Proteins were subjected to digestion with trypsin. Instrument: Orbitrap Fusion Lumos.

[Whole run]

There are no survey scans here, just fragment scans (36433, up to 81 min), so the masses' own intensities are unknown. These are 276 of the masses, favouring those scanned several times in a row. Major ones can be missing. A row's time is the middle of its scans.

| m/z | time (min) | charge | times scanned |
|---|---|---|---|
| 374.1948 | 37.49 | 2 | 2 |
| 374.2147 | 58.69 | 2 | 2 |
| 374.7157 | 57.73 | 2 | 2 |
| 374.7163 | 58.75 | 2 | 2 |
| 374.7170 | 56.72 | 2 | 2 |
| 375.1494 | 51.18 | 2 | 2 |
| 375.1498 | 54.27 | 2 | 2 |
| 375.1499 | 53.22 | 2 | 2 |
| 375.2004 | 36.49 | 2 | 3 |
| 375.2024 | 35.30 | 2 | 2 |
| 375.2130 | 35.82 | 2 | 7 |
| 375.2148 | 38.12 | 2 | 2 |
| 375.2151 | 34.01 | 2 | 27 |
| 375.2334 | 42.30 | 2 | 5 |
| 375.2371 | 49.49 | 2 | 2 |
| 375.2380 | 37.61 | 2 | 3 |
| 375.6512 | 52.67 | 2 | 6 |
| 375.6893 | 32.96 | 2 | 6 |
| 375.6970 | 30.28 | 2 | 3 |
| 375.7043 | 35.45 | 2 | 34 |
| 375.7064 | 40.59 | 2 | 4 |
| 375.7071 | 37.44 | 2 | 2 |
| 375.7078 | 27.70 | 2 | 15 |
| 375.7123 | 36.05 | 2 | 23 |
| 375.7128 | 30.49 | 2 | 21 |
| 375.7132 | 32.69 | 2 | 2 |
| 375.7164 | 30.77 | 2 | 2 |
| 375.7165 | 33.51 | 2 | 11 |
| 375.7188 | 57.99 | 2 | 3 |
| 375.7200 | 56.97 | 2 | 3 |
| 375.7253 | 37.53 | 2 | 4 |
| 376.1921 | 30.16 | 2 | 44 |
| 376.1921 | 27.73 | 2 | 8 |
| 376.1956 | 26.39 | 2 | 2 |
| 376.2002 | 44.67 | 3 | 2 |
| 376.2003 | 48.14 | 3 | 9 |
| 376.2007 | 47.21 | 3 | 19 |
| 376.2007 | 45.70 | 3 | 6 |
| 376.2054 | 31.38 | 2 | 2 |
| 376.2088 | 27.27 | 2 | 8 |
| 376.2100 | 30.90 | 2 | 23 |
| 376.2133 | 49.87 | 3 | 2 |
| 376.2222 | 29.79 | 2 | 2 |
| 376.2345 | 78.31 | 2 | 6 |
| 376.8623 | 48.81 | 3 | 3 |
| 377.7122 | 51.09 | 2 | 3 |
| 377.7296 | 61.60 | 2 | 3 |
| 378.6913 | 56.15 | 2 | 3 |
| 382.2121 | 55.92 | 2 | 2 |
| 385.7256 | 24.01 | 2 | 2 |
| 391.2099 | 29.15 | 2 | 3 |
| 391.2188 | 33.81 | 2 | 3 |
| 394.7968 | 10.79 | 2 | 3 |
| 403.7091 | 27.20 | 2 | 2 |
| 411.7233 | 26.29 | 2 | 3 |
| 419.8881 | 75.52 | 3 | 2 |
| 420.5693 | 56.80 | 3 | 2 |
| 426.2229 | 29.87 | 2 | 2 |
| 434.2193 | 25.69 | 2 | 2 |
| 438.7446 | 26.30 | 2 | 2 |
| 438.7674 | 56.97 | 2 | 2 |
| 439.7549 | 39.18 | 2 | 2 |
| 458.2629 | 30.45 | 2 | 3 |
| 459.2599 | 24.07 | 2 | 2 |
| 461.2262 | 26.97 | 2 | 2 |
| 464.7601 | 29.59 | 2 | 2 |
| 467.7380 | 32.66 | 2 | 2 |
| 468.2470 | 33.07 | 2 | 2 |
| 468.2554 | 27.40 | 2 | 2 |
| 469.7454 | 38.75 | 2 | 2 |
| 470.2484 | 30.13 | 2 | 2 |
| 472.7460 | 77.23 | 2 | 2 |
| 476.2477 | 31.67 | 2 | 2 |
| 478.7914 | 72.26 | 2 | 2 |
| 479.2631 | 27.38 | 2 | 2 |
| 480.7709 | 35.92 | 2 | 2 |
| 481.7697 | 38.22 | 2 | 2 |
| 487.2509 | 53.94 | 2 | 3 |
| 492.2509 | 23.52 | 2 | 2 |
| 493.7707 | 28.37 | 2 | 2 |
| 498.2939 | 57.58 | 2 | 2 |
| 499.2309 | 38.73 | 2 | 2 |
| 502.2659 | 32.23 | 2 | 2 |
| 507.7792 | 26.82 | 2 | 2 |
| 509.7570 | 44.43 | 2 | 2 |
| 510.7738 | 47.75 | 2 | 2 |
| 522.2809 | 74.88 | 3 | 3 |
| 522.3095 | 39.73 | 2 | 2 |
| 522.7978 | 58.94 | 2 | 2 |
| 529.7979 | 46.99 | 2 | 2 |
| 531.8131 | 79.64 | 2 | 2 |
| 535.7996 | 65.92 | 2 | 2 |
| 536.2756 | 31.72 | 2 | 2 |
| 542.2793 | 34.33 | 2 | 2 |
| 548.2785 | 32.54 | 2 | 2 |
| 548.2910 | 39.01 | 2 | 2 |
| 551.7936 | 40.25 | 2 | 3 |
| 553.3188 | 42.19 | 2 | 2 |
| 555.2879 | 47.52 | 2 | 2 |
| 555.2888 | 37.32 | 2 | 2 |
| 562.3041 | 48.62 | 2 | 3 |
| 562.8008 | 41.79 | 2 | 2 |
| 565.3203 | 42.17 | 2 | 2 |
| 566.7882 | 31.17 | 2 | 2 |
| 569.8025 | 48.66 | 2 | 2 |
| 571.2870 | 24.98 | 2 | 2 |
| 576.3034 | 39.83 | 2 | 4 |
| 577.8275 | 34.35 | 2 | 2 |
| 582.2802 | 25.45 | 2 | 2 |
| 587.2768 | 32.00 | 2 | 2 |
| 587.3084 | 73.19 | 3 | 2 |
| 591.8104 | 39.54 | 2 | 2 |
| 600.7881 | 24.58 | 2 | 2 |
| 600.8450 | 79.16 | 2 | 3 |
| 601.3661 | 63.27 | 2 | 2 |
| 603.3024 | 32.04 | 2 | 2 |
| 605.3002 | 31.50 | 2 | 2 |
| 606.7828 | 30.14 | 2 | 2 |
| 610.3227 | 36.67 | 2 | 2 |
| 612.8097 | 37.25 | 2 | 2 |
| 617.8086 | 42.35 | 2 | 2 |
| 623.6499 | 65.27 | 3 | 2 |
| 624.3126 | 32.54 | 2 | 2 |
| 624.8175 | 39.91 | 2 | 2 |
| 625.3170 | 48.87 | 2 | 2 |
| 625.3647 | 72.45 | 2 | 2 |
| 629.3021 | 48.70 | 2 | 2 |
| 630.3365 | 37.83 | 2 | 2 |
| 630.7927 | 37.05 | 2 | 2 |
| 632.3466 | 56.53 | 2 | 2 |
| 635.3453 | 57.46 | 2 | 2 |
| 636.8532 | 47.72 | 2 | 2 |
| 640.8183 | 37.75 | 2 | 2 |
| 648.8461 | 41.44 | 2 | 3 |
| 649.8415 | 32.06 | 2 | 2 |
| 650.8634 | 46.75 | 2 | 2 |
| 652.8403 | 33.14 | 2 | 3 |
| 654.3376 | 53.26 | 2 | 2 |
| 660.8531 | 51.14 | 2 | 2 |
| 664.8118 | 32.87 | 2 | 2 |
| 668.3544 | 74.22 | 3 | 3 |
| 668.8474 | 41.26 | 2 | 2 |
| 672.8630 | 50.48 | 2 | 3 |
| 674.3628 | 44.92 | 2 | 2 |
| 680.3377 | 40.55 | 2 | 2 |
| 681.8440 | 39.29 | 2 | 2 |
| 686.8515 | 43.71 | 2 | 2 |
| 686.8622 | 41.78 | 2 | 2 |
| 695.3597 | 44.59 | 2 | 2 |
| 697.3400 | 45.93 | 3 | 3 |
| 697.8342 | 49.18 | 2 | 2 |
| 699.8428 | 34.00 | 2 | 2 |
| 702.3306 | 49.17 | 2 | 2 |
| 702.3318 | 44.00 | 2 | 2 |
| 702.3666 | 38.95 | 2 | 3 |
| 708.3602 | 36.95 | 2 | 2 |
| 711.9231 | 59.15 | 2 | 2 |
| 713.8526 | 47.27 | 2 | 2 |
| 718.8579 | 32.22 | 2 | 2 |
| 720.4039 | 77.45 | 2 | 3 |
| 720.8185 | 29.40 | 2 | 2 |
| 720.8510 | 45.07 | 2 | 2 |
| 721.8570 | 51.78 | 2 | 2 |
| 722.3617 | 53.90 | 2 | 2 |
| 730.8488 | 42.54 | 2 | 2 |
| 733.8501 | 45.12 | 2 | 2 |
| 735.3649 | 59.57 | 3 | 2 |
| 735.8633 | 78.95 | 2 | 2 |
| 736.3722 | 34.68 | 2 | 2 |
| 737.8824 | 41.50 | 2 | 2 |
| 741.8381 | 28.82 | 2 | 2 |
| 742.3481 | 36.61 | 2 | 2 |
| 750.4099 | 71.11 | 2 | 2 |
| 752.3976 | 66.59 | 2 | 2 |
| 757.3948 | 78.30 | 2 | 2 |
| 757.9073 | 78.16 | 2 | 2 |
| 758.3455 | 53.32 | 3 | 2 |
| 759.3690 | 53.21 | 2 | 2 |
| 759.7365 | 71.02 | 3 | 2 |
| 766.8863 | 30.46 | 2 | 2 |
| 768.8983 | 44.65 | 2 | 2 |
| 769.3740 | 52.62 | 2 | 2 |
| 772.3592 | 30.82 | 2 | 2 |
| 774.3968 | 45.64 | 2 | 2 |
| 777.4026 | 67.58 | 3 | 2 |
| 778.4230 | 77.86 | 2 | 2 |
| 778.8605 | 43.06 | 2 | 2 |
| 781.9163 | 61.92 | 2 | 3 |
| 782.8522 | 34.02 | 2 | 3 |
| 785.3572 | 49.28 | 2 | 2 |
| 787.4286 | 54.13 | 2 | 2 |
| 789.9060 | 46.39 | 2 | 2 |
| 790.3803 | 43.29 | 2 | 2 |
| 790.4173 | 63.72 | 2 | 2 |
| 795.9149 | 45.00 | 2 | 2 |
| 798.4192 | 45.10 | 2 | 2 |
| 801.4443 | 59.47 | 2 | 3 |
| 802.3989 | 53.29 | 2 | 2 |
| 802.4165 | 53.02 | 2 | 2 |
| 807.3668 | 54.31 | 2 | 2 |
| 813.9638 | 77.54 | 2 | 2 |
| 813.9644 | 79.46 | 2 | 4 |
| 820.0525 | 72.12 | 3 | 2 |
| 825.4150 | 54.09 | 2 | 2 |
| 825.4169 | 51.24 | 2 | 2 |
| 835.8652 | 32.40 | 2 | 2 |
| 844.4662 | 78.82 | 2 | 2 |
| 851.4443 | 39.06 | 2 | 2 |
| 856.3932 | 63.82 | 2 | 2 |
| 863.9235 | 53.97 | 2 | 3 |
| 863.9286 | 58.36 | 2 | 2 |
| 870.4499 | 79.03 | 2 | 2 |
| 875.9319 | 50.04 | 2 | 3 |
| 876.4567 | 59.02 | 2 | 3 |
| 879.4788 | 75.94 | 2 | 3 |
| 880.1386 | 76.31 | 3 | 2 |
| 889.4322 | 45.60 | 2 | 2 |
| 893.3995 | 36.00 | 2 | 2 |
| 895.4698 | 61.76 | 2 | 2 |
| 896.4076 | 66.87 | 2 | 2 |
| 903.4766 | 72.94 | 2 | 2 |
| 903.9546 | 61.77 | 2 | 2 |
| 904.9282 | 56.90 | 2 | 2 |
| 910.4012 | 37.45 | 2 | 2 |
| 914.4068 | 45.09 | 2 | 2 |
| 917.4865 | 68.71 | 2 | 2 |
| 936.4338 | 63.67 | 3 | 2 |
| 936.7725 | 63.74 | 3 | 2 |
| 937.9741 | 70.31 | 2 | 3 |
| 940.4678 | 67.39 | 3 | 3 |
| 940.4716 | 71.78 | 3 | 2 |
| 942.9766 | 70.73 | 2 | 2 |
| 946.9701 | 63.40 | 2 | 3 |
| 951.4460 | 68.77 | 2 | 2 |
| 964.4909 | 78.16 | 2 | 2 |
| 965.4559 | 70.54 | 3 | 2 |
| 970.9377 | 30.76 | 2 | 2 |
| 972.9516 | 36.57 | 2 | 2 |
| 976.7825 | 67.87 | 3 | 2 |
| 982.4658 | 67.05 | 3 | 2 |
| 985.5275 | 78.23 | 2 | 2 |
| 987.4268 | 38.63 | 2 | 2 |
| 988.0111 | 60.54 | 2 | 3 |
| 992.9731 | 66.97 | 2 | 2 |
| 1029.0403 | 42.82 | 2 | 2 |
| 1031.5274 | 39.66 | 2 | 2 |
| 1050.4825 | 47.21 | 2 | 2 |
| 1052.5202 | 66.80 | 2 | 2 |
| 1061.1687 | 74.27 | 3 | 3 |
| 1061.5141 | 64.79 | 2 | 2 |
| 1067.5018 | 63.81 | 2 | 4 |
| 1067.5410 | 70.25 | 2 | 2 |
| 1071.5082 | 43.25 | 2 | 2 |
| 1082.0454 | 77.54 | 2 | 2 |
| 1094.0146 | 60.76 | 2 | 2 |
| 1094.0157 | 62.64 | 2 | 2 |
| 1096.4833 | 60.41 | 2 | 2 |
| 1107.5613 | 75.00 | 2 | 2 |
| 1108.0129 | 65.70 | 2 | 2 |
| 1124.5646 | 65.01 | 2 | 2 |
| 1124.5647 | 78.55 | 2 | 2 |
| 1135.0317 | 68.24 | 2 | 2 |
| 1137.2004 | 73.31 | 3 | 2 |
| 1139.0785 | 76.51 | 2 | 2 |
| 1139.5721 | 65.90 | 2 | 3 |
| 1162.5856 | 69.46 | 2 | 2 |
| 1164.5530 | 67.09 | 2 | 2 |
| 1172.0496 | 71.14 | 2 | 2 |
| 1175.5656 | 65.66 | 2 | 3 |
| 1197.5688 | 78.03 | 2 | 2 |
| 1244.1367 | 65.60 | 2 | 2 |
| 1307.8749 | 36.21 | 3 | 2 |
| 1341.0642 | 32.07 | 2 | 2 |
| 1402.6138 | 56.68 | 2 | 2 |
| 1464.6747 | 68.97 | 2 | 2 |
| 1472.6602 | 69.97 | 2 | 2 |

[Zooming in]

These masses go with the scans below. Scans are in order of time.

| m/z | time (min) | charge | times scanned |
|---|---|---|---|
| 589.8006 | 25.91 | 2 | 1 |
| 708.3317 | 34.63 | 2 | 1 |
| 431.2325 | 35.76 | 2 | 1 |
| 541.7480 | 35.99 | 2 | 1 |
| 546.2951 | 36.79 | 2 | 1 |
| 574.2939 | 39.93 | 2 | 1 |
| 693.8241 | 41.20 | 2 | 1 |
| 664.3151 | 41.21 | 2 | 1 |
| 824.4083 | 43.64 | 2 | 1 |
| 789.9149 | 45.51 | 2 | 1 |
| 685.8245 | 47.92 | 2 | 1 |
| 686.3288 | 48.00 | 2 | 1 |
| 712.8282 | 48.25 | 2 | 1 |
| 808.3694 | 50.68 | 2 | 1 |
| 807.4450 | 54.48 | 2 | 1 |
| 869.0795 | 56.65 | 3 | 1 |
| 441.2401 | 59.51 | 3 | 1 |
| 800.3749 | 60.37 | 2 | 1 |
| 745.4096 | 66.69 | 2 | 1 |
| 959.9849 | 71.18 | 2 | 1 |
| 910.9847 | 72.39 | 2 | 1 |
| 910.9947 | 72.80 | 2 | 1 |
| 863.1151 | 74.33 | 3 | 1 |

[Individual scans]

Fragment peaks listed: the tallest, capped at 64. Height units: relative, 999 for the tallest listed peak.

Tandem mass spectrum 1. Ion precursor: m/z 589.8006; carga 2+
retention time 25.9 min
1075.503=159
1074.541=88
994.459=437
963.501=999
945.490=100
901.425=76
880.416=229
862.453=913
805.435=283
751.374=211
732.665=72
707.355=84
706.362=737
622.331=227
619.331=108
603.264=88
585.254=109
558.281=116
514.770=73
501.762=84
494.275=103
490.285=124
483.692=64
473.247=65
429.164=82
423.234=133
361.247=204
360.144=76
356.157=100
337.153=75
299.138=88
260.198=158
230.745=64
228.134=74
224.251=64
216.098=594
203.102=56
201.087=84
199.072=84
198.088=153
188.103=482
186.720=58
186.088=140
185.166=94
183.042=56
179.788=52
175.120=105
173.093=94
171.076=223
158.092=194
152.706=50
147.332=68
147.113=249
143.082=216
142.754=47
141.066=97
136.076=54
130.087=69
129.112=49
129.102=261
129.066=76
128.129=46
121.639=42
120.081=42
Candidate: not identified

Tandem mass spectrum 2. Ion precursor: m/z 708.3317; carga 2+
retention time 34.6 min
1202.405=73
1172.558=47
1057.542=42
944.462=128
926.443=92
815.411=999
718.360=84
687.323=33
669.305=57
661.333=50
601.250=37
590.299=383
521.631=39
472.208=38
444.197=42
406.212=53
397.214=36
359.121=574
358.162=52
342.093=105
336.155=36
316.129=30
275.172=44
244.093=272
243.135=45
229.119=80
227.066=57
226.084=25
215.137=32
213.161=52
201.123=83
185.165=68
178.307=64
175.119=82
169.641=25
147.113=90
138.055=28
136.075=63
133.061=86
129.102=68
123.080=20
Candidate: no confident match

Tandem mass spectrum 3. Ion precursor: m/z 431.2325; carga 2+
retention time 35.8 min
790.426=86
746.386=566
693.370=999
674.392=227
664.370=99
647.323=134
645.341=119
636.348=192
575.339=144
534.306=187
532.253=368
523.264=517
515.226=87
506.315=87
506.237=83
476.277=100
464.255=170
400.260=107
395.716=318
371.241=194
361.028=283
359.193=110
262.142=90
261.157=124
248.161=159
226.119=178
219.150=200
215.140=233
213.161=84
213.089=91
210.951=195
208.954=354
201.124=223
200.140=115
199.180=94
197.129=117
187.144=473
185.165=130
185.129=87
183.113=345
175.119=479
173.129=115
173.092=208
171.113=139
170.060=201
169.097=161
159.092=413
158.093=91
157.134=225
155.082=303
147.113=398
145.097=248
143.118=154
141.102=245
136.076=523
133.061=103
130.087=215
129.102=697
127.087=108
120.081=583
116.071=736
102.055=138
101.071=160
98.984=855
Candidate: APGISFNR, probability 0.98
Fragment annotation: 693.37 y6, 120.08 imm. F, 523.26 y4, 175.12 y1, 395.72 y7^2, 141.10 a2, 636.35 y5, 226.12 b3, 169.10 b2, 158.09 y1-17, 790.43 y7, 506.24 y4-17

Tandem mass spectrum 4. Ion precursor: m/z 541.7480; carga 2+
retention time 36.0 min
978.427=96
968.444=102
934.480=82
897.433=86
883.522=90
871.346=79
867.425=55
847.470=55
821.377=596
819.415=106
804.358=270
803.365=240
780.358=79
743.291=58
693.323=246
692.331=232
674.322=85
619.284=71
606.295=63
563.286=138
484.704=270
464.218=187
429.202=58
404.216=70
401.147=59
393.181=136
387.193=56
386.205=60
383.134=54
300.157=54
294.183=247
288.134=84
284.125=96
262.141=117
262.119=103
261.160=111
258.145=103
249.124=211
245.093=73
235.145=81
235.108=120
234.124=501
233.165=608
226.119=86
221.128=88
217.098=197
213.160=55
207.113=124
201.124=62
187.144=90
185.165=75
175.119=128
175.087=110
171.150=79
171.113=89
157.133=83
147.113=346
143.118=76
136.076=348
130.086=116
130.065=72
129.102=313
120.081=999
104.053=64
Candidate: NFEEVAMDK, probability 0.99
Fragment annotation: 120.08 imm. F, 821.38 y7, 234.12 a2, 147.11 y1, 129.10 y1-18, 804.36 y7-17, 803.37 y7-18, 692.33 y6, 464.22 y4, 563.29 y5, 393.18 y3, 262.14 y2, 130.09 y1-17, 262.12 b2, 968.44 y8, 171.11 internal VA, 674.32 y6-18, 143.12 internal VA-28, 245.09 b2-17, 619.28 b5, 104.05 imm. M, 429.20 internal EEVA, 300.16 internal EVA

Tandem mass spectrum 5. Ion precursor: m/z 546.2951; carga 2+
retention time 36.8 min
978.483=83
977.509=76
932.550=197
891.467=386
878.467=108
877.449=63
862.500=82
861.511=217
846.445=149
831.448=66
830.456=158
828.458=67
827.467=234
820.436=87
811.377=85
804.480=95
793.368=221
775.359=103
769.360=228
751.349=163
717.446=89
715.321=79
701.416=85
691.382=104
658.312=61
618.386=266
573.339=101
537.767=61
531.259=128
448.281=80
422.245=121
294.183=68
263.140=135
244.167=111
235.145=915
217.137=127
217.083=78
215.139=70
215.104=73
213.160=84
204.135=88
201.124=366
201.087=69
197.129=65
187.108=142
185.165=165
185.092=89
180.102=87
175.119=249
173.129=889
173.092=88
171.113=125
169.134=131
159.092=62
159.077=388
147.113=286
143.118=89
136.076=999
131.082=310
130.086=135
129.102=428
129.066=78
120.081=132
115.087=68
Candidate: TVAELM[Oxidation]NIGK, probability 0.99
Fragment annotation: 173.13 a2, 129.10 y1-18, 891.47 y8, 201.12 b2, 147.11 y1, 827.47 y8-64, 187.11 y2-17, 130.09 y1-17, 244.17 a3, 691.38 y6, 204.14 y2

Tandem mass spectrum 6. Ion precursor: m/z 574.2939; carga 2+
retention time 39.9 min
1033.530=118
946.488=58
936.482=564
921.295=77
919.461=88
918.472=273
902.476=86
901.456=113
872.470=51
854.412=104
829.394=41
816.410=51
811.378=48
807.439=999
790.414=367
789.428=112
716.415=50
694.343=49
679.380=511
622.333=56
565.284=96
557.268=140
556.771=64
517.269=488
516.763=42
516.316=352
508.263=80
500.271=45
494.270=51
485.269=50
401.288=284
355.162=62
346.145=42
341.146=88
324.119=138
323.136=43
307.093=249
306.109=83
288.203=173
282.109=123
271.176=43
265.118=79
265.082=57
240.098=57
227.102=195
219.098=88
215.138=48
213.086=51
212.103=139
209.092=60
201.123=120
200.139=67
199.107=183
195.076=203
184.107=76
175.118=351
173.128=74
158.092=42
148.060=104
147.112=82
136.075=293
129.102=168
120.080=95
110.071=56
Candidate: NPEQYDLIR, probability 0.99
Fragment annotation: 807.44 y6, 936.48 y7, 679.38 y5, 517.27 y8^2, 790.41 y6-17, 516.32 y4, 175.12 y1, 136.08 imm. Y, 401.29 y3, 918.47 y7-18, 195.08 b2-17, 227.10 internal PE, 199.11 internal PE-28, 288.20 y2, 212.10 b2, 324.12 b3-17, 1033.53 y8, 789.43 y6-18, 565.28 parent-18^2, 341.15 b3, 919.46 y7-17, 508.26 y8-18^2, 184.11 a2, 355.16 internal PEQ, 209.09 internal PE-18, 323.14 b3-18, 271.18 y2-17, 158.09 y1-17

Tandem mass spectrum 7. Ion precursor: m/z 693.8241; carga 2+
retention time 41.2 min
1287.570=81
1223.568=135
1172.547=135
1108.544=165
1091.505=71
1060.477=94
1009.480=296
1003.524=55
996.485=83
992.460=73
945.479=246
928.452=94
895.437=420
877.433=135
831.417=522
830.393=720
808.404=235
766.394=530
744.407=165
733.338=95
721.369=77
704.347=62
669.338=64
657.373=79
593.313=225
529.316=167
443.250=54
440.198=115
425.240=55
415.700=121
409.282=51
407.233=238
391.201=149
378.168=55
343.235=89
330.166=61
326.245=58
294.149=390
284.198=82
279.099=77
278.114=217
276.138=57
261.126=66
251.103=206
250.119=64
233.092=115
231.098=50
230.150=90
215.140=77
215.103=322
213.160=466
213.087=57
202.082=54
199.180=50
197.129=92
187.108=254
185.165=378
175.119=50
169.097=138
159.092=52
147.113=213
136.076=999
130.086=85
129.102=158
Candidate: VDYNSSQWLM[Oxidation]K, probability 0.99
Fragment annotation: 136.08 imm. Y, 895.44 y7, 294.15 y2, 215.10 b2, 1009.48 y8, 187.11 a2, 945.48 y8-64, 407.23 y3, 808.40 y6, 593.31 y4, 147.11 y1, 529.32 y4-64, 1108.54 y9-64, 744.41 y6-64, 129.10 y1-18, 1172.55 y9, 877.43 y7-18, 1223.57 y10-64, 230.15 y2-64, 343.24 y3-64, 130.09 y1-17, 1287.57 y10, 657.37 y5-64, 721.37 y5, 992.46 y8-17, 704.35 y5-17, 276.14 y2-18, 378.17 b3, 159.09 imm. W

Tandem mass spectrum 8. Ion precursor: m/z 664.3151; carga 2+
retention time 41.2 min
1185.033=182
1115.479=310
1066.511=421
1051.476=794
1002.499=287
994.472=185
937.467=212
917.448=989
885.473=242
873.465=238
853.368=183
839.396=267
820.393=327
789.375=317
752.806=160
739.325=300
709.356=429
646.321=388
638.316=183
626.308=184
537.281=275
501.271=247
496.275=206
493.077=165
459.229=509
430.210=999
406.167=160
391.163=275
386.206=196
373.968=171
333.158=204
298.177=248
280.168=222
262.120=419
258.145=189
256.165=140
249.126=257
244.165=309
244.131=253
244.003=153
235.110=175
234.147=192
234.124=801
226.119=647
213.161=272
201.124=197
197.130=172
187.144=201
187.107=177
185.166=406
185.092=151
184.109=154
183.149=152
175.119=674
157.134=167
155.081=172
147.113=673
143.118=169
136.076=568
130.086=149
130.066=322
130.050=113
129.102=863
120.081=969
Candidate: unidentified

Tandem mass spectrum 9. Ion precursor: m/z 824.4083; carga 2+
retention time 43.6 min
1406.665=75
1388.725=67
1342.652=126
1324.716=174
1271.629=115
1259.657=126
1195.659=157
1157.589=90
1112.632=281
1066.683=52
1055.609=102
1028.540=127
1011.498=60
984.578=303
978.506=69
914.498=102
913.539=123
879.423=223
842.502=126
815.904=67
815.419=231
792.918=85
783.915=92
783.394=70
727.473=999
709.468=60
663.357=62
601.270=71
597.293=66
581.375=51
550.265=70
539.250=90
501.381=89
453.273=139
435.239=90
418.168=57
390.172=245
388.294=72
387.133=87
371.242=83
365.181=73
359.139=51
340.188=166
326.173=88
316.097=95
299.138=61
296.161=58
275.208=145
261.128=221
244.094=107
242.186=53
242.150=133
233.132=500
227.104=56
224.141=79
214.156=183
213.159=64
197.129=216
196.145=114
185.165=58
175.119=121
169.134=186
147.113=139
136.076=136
Candidate: QLANENVSELDM[Oxidation]IR, probability 0.99
Fragment annotation: 879.42 y7, 214.16 a2, 242.15 b2, 1028.54 y9-64, 175.12 y1, 1271.63 y11-64, 914.50 y8-64, 1157.59 y10-64, 435.24 y3, 539.25 b5-17, 371.24 y3-64, 224.14 b2-18, 1406.67 y12, 550.27 y4, 978.51 y8, 815.90 parent-17^2, 663.36 y5, 296.16 b3-17

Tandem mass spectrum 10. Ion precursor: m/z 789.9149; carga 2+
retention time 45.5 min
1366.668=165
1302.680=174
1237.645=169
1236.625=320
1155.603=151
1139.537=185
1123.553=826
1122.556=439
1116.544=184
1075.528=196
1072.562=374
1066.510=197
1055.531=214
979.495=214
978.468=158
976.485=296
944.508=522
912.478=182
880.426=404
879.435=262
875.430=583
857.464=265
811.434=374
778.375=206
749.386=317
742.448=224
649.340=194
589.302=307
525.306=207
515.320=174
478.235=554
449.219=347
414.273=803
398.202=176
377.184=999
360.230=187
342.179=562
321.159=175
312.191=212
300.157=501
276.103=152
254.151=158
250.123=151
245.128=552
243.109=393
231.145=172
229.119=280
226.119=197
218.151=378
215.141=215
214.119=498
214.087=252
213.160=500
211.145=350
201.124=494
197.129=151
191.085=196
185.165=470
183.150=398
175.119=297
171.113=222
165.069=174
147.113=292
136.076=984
Candidate: VLFM[Oxidation]QSDGGLTPVAK, probability 0.99
Fragment annotation: 414.27 y4, 944.51 y10, 213.16 b2, 201.12 y2-17, 185.17 a2, 218.15 y2, 1072.56 y11, 147.11 y1, 742.45 y8, 1055.53 y11-17, 312.19 internal LTP, 360.23 b3, 515.32 y5, 1302.68 y13-64, 1366.67 y13, 1155.60 y12-64

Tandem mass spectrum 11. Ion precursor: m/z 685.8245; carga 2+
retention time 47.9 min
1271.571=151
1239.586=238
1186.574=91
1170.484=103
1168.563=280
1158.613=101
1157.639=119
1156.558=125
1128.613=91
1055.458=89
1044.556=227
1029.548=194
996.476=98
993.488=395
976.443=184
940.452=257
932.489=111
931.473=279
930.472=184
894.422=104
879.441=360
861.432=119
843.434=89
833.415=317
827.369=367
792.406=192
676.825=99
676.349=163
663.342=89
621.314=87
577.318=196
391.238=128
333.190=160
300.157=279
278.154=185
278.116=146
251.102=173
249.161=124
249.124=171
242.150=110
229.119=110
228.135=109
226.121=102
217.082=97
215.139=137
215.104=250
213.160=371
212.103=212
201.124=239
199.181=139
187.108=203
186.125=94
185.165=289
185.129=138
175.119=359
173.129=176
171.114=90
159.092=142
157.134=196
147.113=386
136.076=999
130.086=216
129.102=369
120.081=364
Compared with scan 7, the neutral mass is about 16.00 Da lighter. The peaks in common include that scan's b2 and y1. Moved by the same mass: scan 7's y2 to 278.15, y3 to 391.24, y4 to 577.32, y6 to 792.41, y7 to 879.44.
Candidate: VDYNSSQWLMK, probability 0.99
Fragment annotation: 136.08 imm. Y, 993.49 y8, 147.11 y1, 129.10 y1-18, 879.44 y7, 215.10 b2, 130.09 y1-17, 187.11 a2, 577.32 y4, 792.41 y6, 278.15 y2, 1271.57 y10, 159.09 imm. W, 391.24 y3, 1156.56 y9, 861.43 y7-18, 676.83 parent-18^2

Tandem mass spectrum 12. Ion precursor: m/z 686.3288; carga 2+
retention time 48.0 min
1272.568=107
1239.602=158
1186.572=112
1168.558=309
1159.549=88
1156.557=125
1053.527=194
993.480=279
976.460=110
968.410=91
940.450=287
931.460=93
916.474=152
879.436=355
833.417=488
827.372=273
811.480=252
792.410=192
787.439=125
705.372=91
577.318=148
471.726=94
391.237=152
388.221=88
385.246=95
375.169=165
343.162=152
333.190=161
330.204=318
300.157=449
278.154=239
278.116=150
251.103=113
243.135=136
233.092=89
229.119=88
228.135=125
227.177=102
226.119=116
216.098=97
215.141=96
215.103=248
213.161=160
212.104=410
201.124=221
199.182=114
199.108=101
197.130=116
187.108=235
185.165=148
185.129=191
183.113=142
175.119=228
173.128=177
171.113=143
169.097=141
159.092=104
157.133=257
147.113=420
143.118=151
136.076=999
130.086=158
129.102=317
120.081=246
Candidate: VDYNSSQWLMK as its M+1 isotope, probability 0.99
Fragment annotation: 136.08 imm. Y, 147.11 y1, 879.44 y7, 129.10 y1-18, 993.48 y8, 215.10 b2, 278.15 y2, 187.11 a2, 792.41 y6, 130.09 y1-17, 391.24 y3, 577.32 y4, 1156.56 y9, 976.46 y8-17, 159.09 imm. W, 705.37 y5

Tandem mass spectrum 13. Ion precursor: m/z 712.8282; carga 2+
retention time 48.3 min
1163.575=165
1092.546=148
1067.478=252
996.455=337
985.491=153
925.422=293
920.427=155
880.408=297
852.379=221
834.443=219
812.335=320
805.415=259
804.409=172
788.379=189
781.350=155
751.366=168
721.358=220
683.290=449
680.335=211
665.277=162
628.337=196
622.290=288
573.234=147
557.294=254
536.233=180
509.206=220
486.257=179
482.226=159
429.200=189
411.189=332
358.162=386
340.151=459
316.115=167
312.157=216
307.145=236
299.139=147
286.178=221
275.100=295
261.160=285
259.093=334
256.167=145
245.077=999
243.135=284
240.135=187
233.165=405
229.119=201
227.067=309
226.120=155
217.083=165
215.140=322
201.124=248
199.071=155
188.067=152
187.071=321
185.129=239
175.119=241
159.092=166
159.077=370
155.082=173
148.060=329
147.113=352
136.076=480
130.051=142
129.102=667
Candidate: EDLAALEKDYEE, probability 0.99
Fragment annotation: 245.08 b2, 136.08 imm. Y, 340.15 b3-18, 683.29 y5, 358.16 b3, 996.46 y8, 259.09 y2-18, 411.19 b4-18, 148.06 y1, 812.34 y6, 227.07 b2-18, 925.42 y7, 429.20 b4, 536.23 internal EKDY, 486.26 internal LEKD, 217.08 a2, 665.28 y5-18, 482.23 b5-18, 985.49 b9, 256.17 internal LAA, 130.05 y1-18

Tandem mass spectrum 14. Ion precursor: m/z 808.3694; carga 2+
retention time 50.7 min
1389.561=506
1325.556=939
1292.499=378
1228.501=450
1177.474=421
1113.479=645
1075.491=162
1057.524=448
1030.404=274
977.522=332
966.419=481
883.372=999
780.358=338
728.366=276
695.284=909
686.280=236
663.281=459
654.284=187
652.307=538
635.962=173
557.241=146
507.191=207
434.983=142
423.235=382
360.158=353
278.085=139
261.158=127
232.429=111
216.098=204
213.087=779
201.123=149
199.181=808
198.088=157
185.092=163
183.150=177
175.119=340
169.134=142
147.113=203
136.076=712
Candidate: IIPDFM[Oxidation]CQGGDFTR, probability 0.99
Fragment annotation: 883.37 y8, 1325.56 y12-64, 695.28 y12^2, 199.18 a2, 213.09 internal PD, 1113.48 y10-64, 652.31 y6, 1389.56 y12, 663.28 y12-64^2, 1228.50 y11-64, 1177.47 y10, 423.24 y3, 1292.50 y11, 360.16 internal PDF, 175.12 y1, 780.36 y7, 1030.40 y9, 686.28 y12-18^2, 507.19 y9-17^2, 185.09 internal PD-28

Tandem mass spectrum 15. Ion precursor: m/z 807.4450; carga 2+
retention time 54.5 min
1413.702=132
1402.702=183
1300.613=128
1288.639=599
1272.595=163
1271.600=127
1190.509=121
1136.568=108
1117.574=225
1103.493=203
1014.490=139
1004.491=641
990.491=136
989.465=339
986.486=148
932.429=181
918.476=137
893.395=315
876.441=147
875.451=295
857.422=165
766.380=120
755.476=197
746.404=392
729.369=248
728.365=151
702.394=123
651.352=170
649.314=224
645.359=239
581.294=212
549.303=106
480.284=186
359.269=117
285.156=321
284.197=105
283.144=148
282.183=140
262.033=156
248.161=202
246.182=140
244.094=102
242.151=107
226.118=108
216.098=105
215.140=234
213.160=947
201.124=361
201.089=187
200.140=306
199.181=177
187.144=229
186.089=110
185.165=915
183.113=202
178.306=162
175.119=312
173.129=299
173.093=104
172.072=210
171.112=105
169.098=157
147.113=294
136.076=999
Candidate: VLIGNLEETGNDLVK, probability 0.99
Fragment annotation: 213.16 b2, 185.17 a2, 1004.49 y9, 1288.64 y12, 746.40 y7, 285.16 internal IGN, 875.45 y8, 147.11 y1, 645.36 y6, 1117.57 y10, 480.28 b5-17, 986.49 y9-18, 246.18 y2, 359.27 y3, 284.20 internal LIG

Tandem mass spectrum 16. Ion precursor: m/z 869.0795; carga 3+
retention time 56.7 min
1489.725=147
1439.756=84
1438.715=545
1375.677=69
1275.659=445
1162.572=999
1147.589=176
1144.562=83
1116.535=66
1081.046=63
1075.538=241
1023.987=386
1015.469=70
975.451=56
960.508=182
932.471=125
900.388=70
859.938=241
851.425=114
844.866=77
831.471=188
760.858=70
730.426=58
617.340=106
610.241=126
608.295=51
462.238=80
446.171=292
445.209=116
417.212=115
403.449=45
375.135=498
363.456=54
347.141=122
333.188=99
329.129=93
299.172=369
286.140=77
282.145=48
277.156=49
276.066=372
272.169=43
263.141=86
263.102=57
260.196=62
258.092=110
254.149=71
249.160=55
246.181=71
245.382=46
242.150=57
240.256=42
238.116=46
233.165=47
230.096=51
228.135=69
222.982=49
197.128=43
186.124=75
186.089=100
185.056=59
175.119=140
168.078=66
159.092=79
Candidate: C[Carbamidomethyl]DVALPC[Carbamidomethyl]ATQNEVSKEDAQ[Deamidated]ELVK, probability 0.90
Fragment annotation: 375.14 b3, 1023.99 y18^2, 276.07 b2, 446.17 b4, 859.94 y15^2, 1147.59 y10, 1489.73 y13, 932.47 y8, 347.14 a3, 851.43 y15-17^2, 617.34 y5, 329.13 internal PC[Carbamidomethyl]A, 286.14 internal DVA, 246.18 y2, 1015.47 y18-17^2, 1375.68 y12, 975.45 y17^2

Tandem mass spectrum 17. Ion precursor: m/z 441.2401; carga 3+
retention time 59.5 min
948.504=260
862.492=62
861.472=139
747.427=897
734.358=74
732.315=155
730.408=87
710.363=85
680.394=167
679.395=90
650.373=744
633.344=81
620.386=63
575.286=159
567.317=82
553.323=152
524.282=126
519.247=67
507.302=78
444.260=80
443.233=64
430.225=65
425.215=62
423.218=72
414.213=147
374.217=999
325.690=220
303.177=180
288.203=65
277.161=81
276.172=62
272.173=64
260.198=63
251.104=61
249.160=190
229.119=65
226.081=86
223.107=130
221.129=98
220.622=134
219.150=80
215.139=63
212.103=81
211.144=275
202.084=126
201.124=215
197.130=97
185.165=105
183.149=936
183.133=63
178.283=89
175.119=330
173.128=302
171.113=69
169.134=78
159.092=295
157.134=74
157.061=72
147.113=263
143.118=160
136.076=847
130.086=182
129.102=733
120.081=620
Candidate: PLYSNPPIHGAR, probability 0.99
Fragment annotation: 374.22 y7^2, 183.15 a2, 747.43 y7, 136.08 imm. Y, 650.37 y6, 175.12 y1, 211.14 b2, 948.50 y9, 325.69 y6^2, 303.18 y3, 575.29 b5, 553.32 y5, 861.47 y8, 220.62 y4^2, 223.11 internal YS-28, 202.08 internal SN, 633.34 y6-17, 277.16 y5^2, 212.10 internal NP, 443.23 b4-18, 251.10 internal YS

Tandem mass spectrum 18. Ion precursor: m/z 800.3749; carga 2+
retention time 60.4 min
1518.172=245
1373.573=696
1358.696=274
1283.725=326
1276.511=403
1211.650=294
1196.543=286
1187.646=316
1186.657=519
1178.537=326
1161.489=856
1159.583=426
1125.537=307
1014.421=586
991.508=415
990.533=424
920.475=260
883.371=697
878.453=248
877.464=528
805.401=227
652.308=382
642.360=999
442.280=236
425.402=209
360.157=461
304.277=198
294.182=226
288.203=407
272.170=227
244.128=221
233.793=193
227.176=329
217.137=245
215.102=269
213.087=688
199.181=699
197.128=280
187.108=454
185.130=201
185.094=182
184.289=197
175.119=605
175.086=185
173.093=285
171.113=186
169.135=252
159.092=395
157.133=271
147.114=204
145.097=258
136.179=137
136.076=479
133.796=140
Relative to scan 14, the neutral mass is about 15.99 Da lighter. Shared peaks include that scan's y1, y6 and y8. Shifted by that mass: scan 14's y9 to 1014.42, y10 to 1161.49, y11 to 1276.51, y12 to 1373.57.
Candidate: IIPDFMCQGGDFTR, probability 0.99
Fragment annotation: 1161.49 y10, 199.18 a2, 883.37 y8, 1373.57 y12, 175.12 y1, 1014.42 y9, 360.16 internal PDF, 1276.51 y11, 652.31 y6, 227.18 b2

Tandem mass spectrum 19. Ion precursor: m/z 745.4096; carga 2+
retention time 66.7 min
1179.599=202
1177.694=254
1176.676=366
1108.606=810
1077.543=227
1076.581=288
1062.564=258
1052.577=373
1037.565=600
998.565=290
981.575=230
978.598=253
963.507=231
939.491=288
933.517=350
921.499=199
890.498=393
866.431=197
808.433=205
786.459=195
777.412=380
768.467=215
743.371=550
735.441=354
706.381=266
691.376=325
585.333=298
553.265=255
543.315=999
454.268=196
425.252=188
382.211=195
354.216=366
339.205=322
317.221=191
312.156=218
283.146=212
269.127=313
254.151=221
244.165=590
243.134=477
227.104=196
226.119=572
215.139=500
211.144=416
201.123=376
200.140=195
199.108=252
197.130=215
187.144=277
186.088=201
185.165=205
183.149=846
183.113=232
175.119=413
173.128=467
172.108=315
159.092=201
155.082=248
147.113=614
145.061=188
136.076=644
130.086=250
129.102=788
Candidate: GGPGLAFIAYPEGIK, probability 0.99
Fragment annotation: 543.32 y5, 1108.61 y10, 129.10 y1-18, 136.08 imm. Y, 147.11 y1, 1037.57 y9, 890.50 y8, 777.41 y7, 354.22 a5, 339.21 internal PGLA, 269.13 b4, 706.38 y6, 130.09 y1-17, 382.21 b5, 317.22 y3

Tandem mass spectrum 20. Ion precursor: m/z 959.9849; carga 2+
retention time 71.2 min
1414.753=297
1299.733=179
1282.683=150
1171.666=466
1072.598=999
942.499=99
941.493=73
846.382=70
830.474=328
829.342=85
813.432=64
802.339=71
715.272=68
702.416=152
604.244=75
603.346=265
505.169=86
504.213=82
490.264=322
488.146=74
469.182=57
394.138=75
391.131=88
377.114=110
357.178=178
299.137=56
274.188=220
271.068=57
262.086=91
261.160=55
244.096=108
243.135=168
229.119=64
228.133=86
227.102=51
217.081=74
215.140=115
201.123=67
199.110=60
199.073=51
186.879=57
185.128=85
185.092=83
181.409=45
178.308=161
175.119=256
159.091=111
Candidate: no peptide assigned

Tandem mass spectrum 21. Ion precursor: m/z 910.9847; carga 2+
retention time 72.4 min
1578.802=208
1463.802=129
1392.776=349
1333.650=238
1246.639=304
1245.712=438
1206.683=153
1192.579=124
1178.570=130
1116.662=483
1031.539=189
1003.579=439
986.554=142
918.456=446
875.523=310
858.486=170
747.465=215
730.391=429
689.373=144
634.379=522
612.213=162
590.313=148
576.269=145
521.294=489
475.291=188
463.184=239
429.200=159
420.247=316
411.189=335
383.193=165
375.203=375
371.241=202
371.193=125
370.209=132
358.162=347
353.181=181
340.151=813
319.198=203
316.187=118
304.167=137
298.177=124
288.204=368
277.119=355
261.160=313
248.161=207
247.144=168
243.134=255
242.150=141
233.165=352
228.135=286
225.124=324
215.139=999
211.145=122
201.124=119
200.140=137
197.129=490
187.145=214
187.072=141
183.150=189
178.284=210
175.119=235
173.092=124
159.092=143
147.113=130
Candidate: none found

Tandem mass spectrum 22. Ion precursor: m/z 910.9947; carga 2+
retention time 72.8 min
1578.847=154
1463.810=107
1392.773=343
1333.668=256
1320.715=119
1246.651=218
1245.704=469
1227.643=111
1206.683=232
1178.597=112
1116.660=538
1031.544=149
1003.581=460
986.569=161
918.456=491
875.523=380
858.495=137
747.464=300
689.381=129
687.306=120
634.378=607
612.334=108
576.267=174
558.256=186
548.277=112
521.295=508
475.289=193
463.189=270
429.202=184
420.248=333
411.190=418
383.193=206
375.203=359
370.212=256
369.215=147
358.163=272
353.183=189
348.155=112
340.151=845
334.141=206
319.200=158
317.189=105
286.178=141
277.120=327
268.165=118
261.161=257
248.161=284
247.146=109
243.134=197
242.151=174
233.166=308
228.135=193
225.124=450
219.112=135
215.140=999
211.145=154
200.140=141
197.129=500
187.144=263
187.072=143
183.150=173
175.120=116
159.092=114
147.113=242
Candidate: unassigned

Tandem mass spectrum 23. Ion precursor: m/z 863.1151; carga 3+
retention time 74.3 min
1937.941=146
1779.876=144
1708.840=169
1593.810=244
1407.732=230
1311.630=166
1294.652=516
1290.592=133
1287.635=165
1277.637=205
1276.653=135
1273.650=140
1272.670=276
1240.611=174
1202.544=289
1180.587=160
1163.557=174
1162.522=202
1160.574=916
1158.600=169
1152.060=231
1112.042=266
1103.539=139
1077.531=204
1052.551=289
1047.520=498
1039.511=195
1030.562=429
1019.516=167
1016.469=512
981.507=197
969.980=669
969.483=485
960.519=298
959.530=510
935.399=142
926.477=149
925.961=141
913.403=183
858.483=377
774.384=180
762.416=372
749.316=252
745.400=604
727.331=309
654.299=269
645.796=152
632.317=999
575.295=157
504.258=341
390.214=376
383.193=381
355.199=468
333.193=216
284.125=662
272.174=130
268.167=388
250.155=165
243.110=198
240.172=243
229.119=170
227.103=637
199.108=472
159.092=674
Candidate: no confident match

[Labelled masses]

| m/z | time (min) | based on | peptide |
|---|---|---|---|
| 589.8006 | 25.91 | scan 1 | unassigned |
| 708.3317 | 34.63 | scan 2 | unassigned |
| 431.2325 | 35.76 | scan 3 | APGISFNR |
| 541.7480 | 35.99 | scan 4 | NFEEVAMDK |
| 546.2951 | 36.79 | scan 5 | TVAELM[Oxidation]NIGK |
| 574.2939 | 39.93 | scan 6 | NPEQYDLIR |
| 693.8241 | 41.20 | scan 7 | VDYNSSQWLM[Oxidation]K |
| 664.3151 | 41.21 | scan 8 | unassigned |
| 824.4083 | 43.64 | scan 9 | QLANENVSELDM[Oxidation]IR |
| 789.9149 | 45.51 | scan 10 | VLFM[Oxidation]QSDGGLTPVAK |
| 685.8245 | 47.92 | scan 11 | VDYNSSQWLMK |
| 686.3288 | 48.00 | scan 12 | VDYNSSQWLMK as its M+1 isotope |
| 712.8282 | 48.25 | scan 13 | EDLAALEKDYEE |
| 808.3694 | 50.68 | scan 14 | IIPDFM[Oxidation]CQGGDFTR |
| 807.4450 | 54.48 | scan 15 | VLIGNLEETGNDLVK |
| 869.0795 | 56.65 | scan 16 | C[Carbamidomethyl]DVALPC[Carbamidomethyl]ATQNEVSKEDAQ[Deamidated]ELVK |
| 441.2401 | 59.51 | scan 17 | PLYSNPPIHGAR |
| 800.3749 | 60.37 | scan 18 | IIPDFMCQGGDFTR |
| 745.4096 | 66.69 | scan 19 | GGPGLAFIAYPEGIK |
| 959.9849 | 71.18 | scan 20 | unassigned |
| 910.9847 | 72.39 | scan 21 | unassigned |
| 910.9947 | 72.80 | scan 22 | unassigned |
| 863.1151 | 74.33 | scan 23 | unassigned |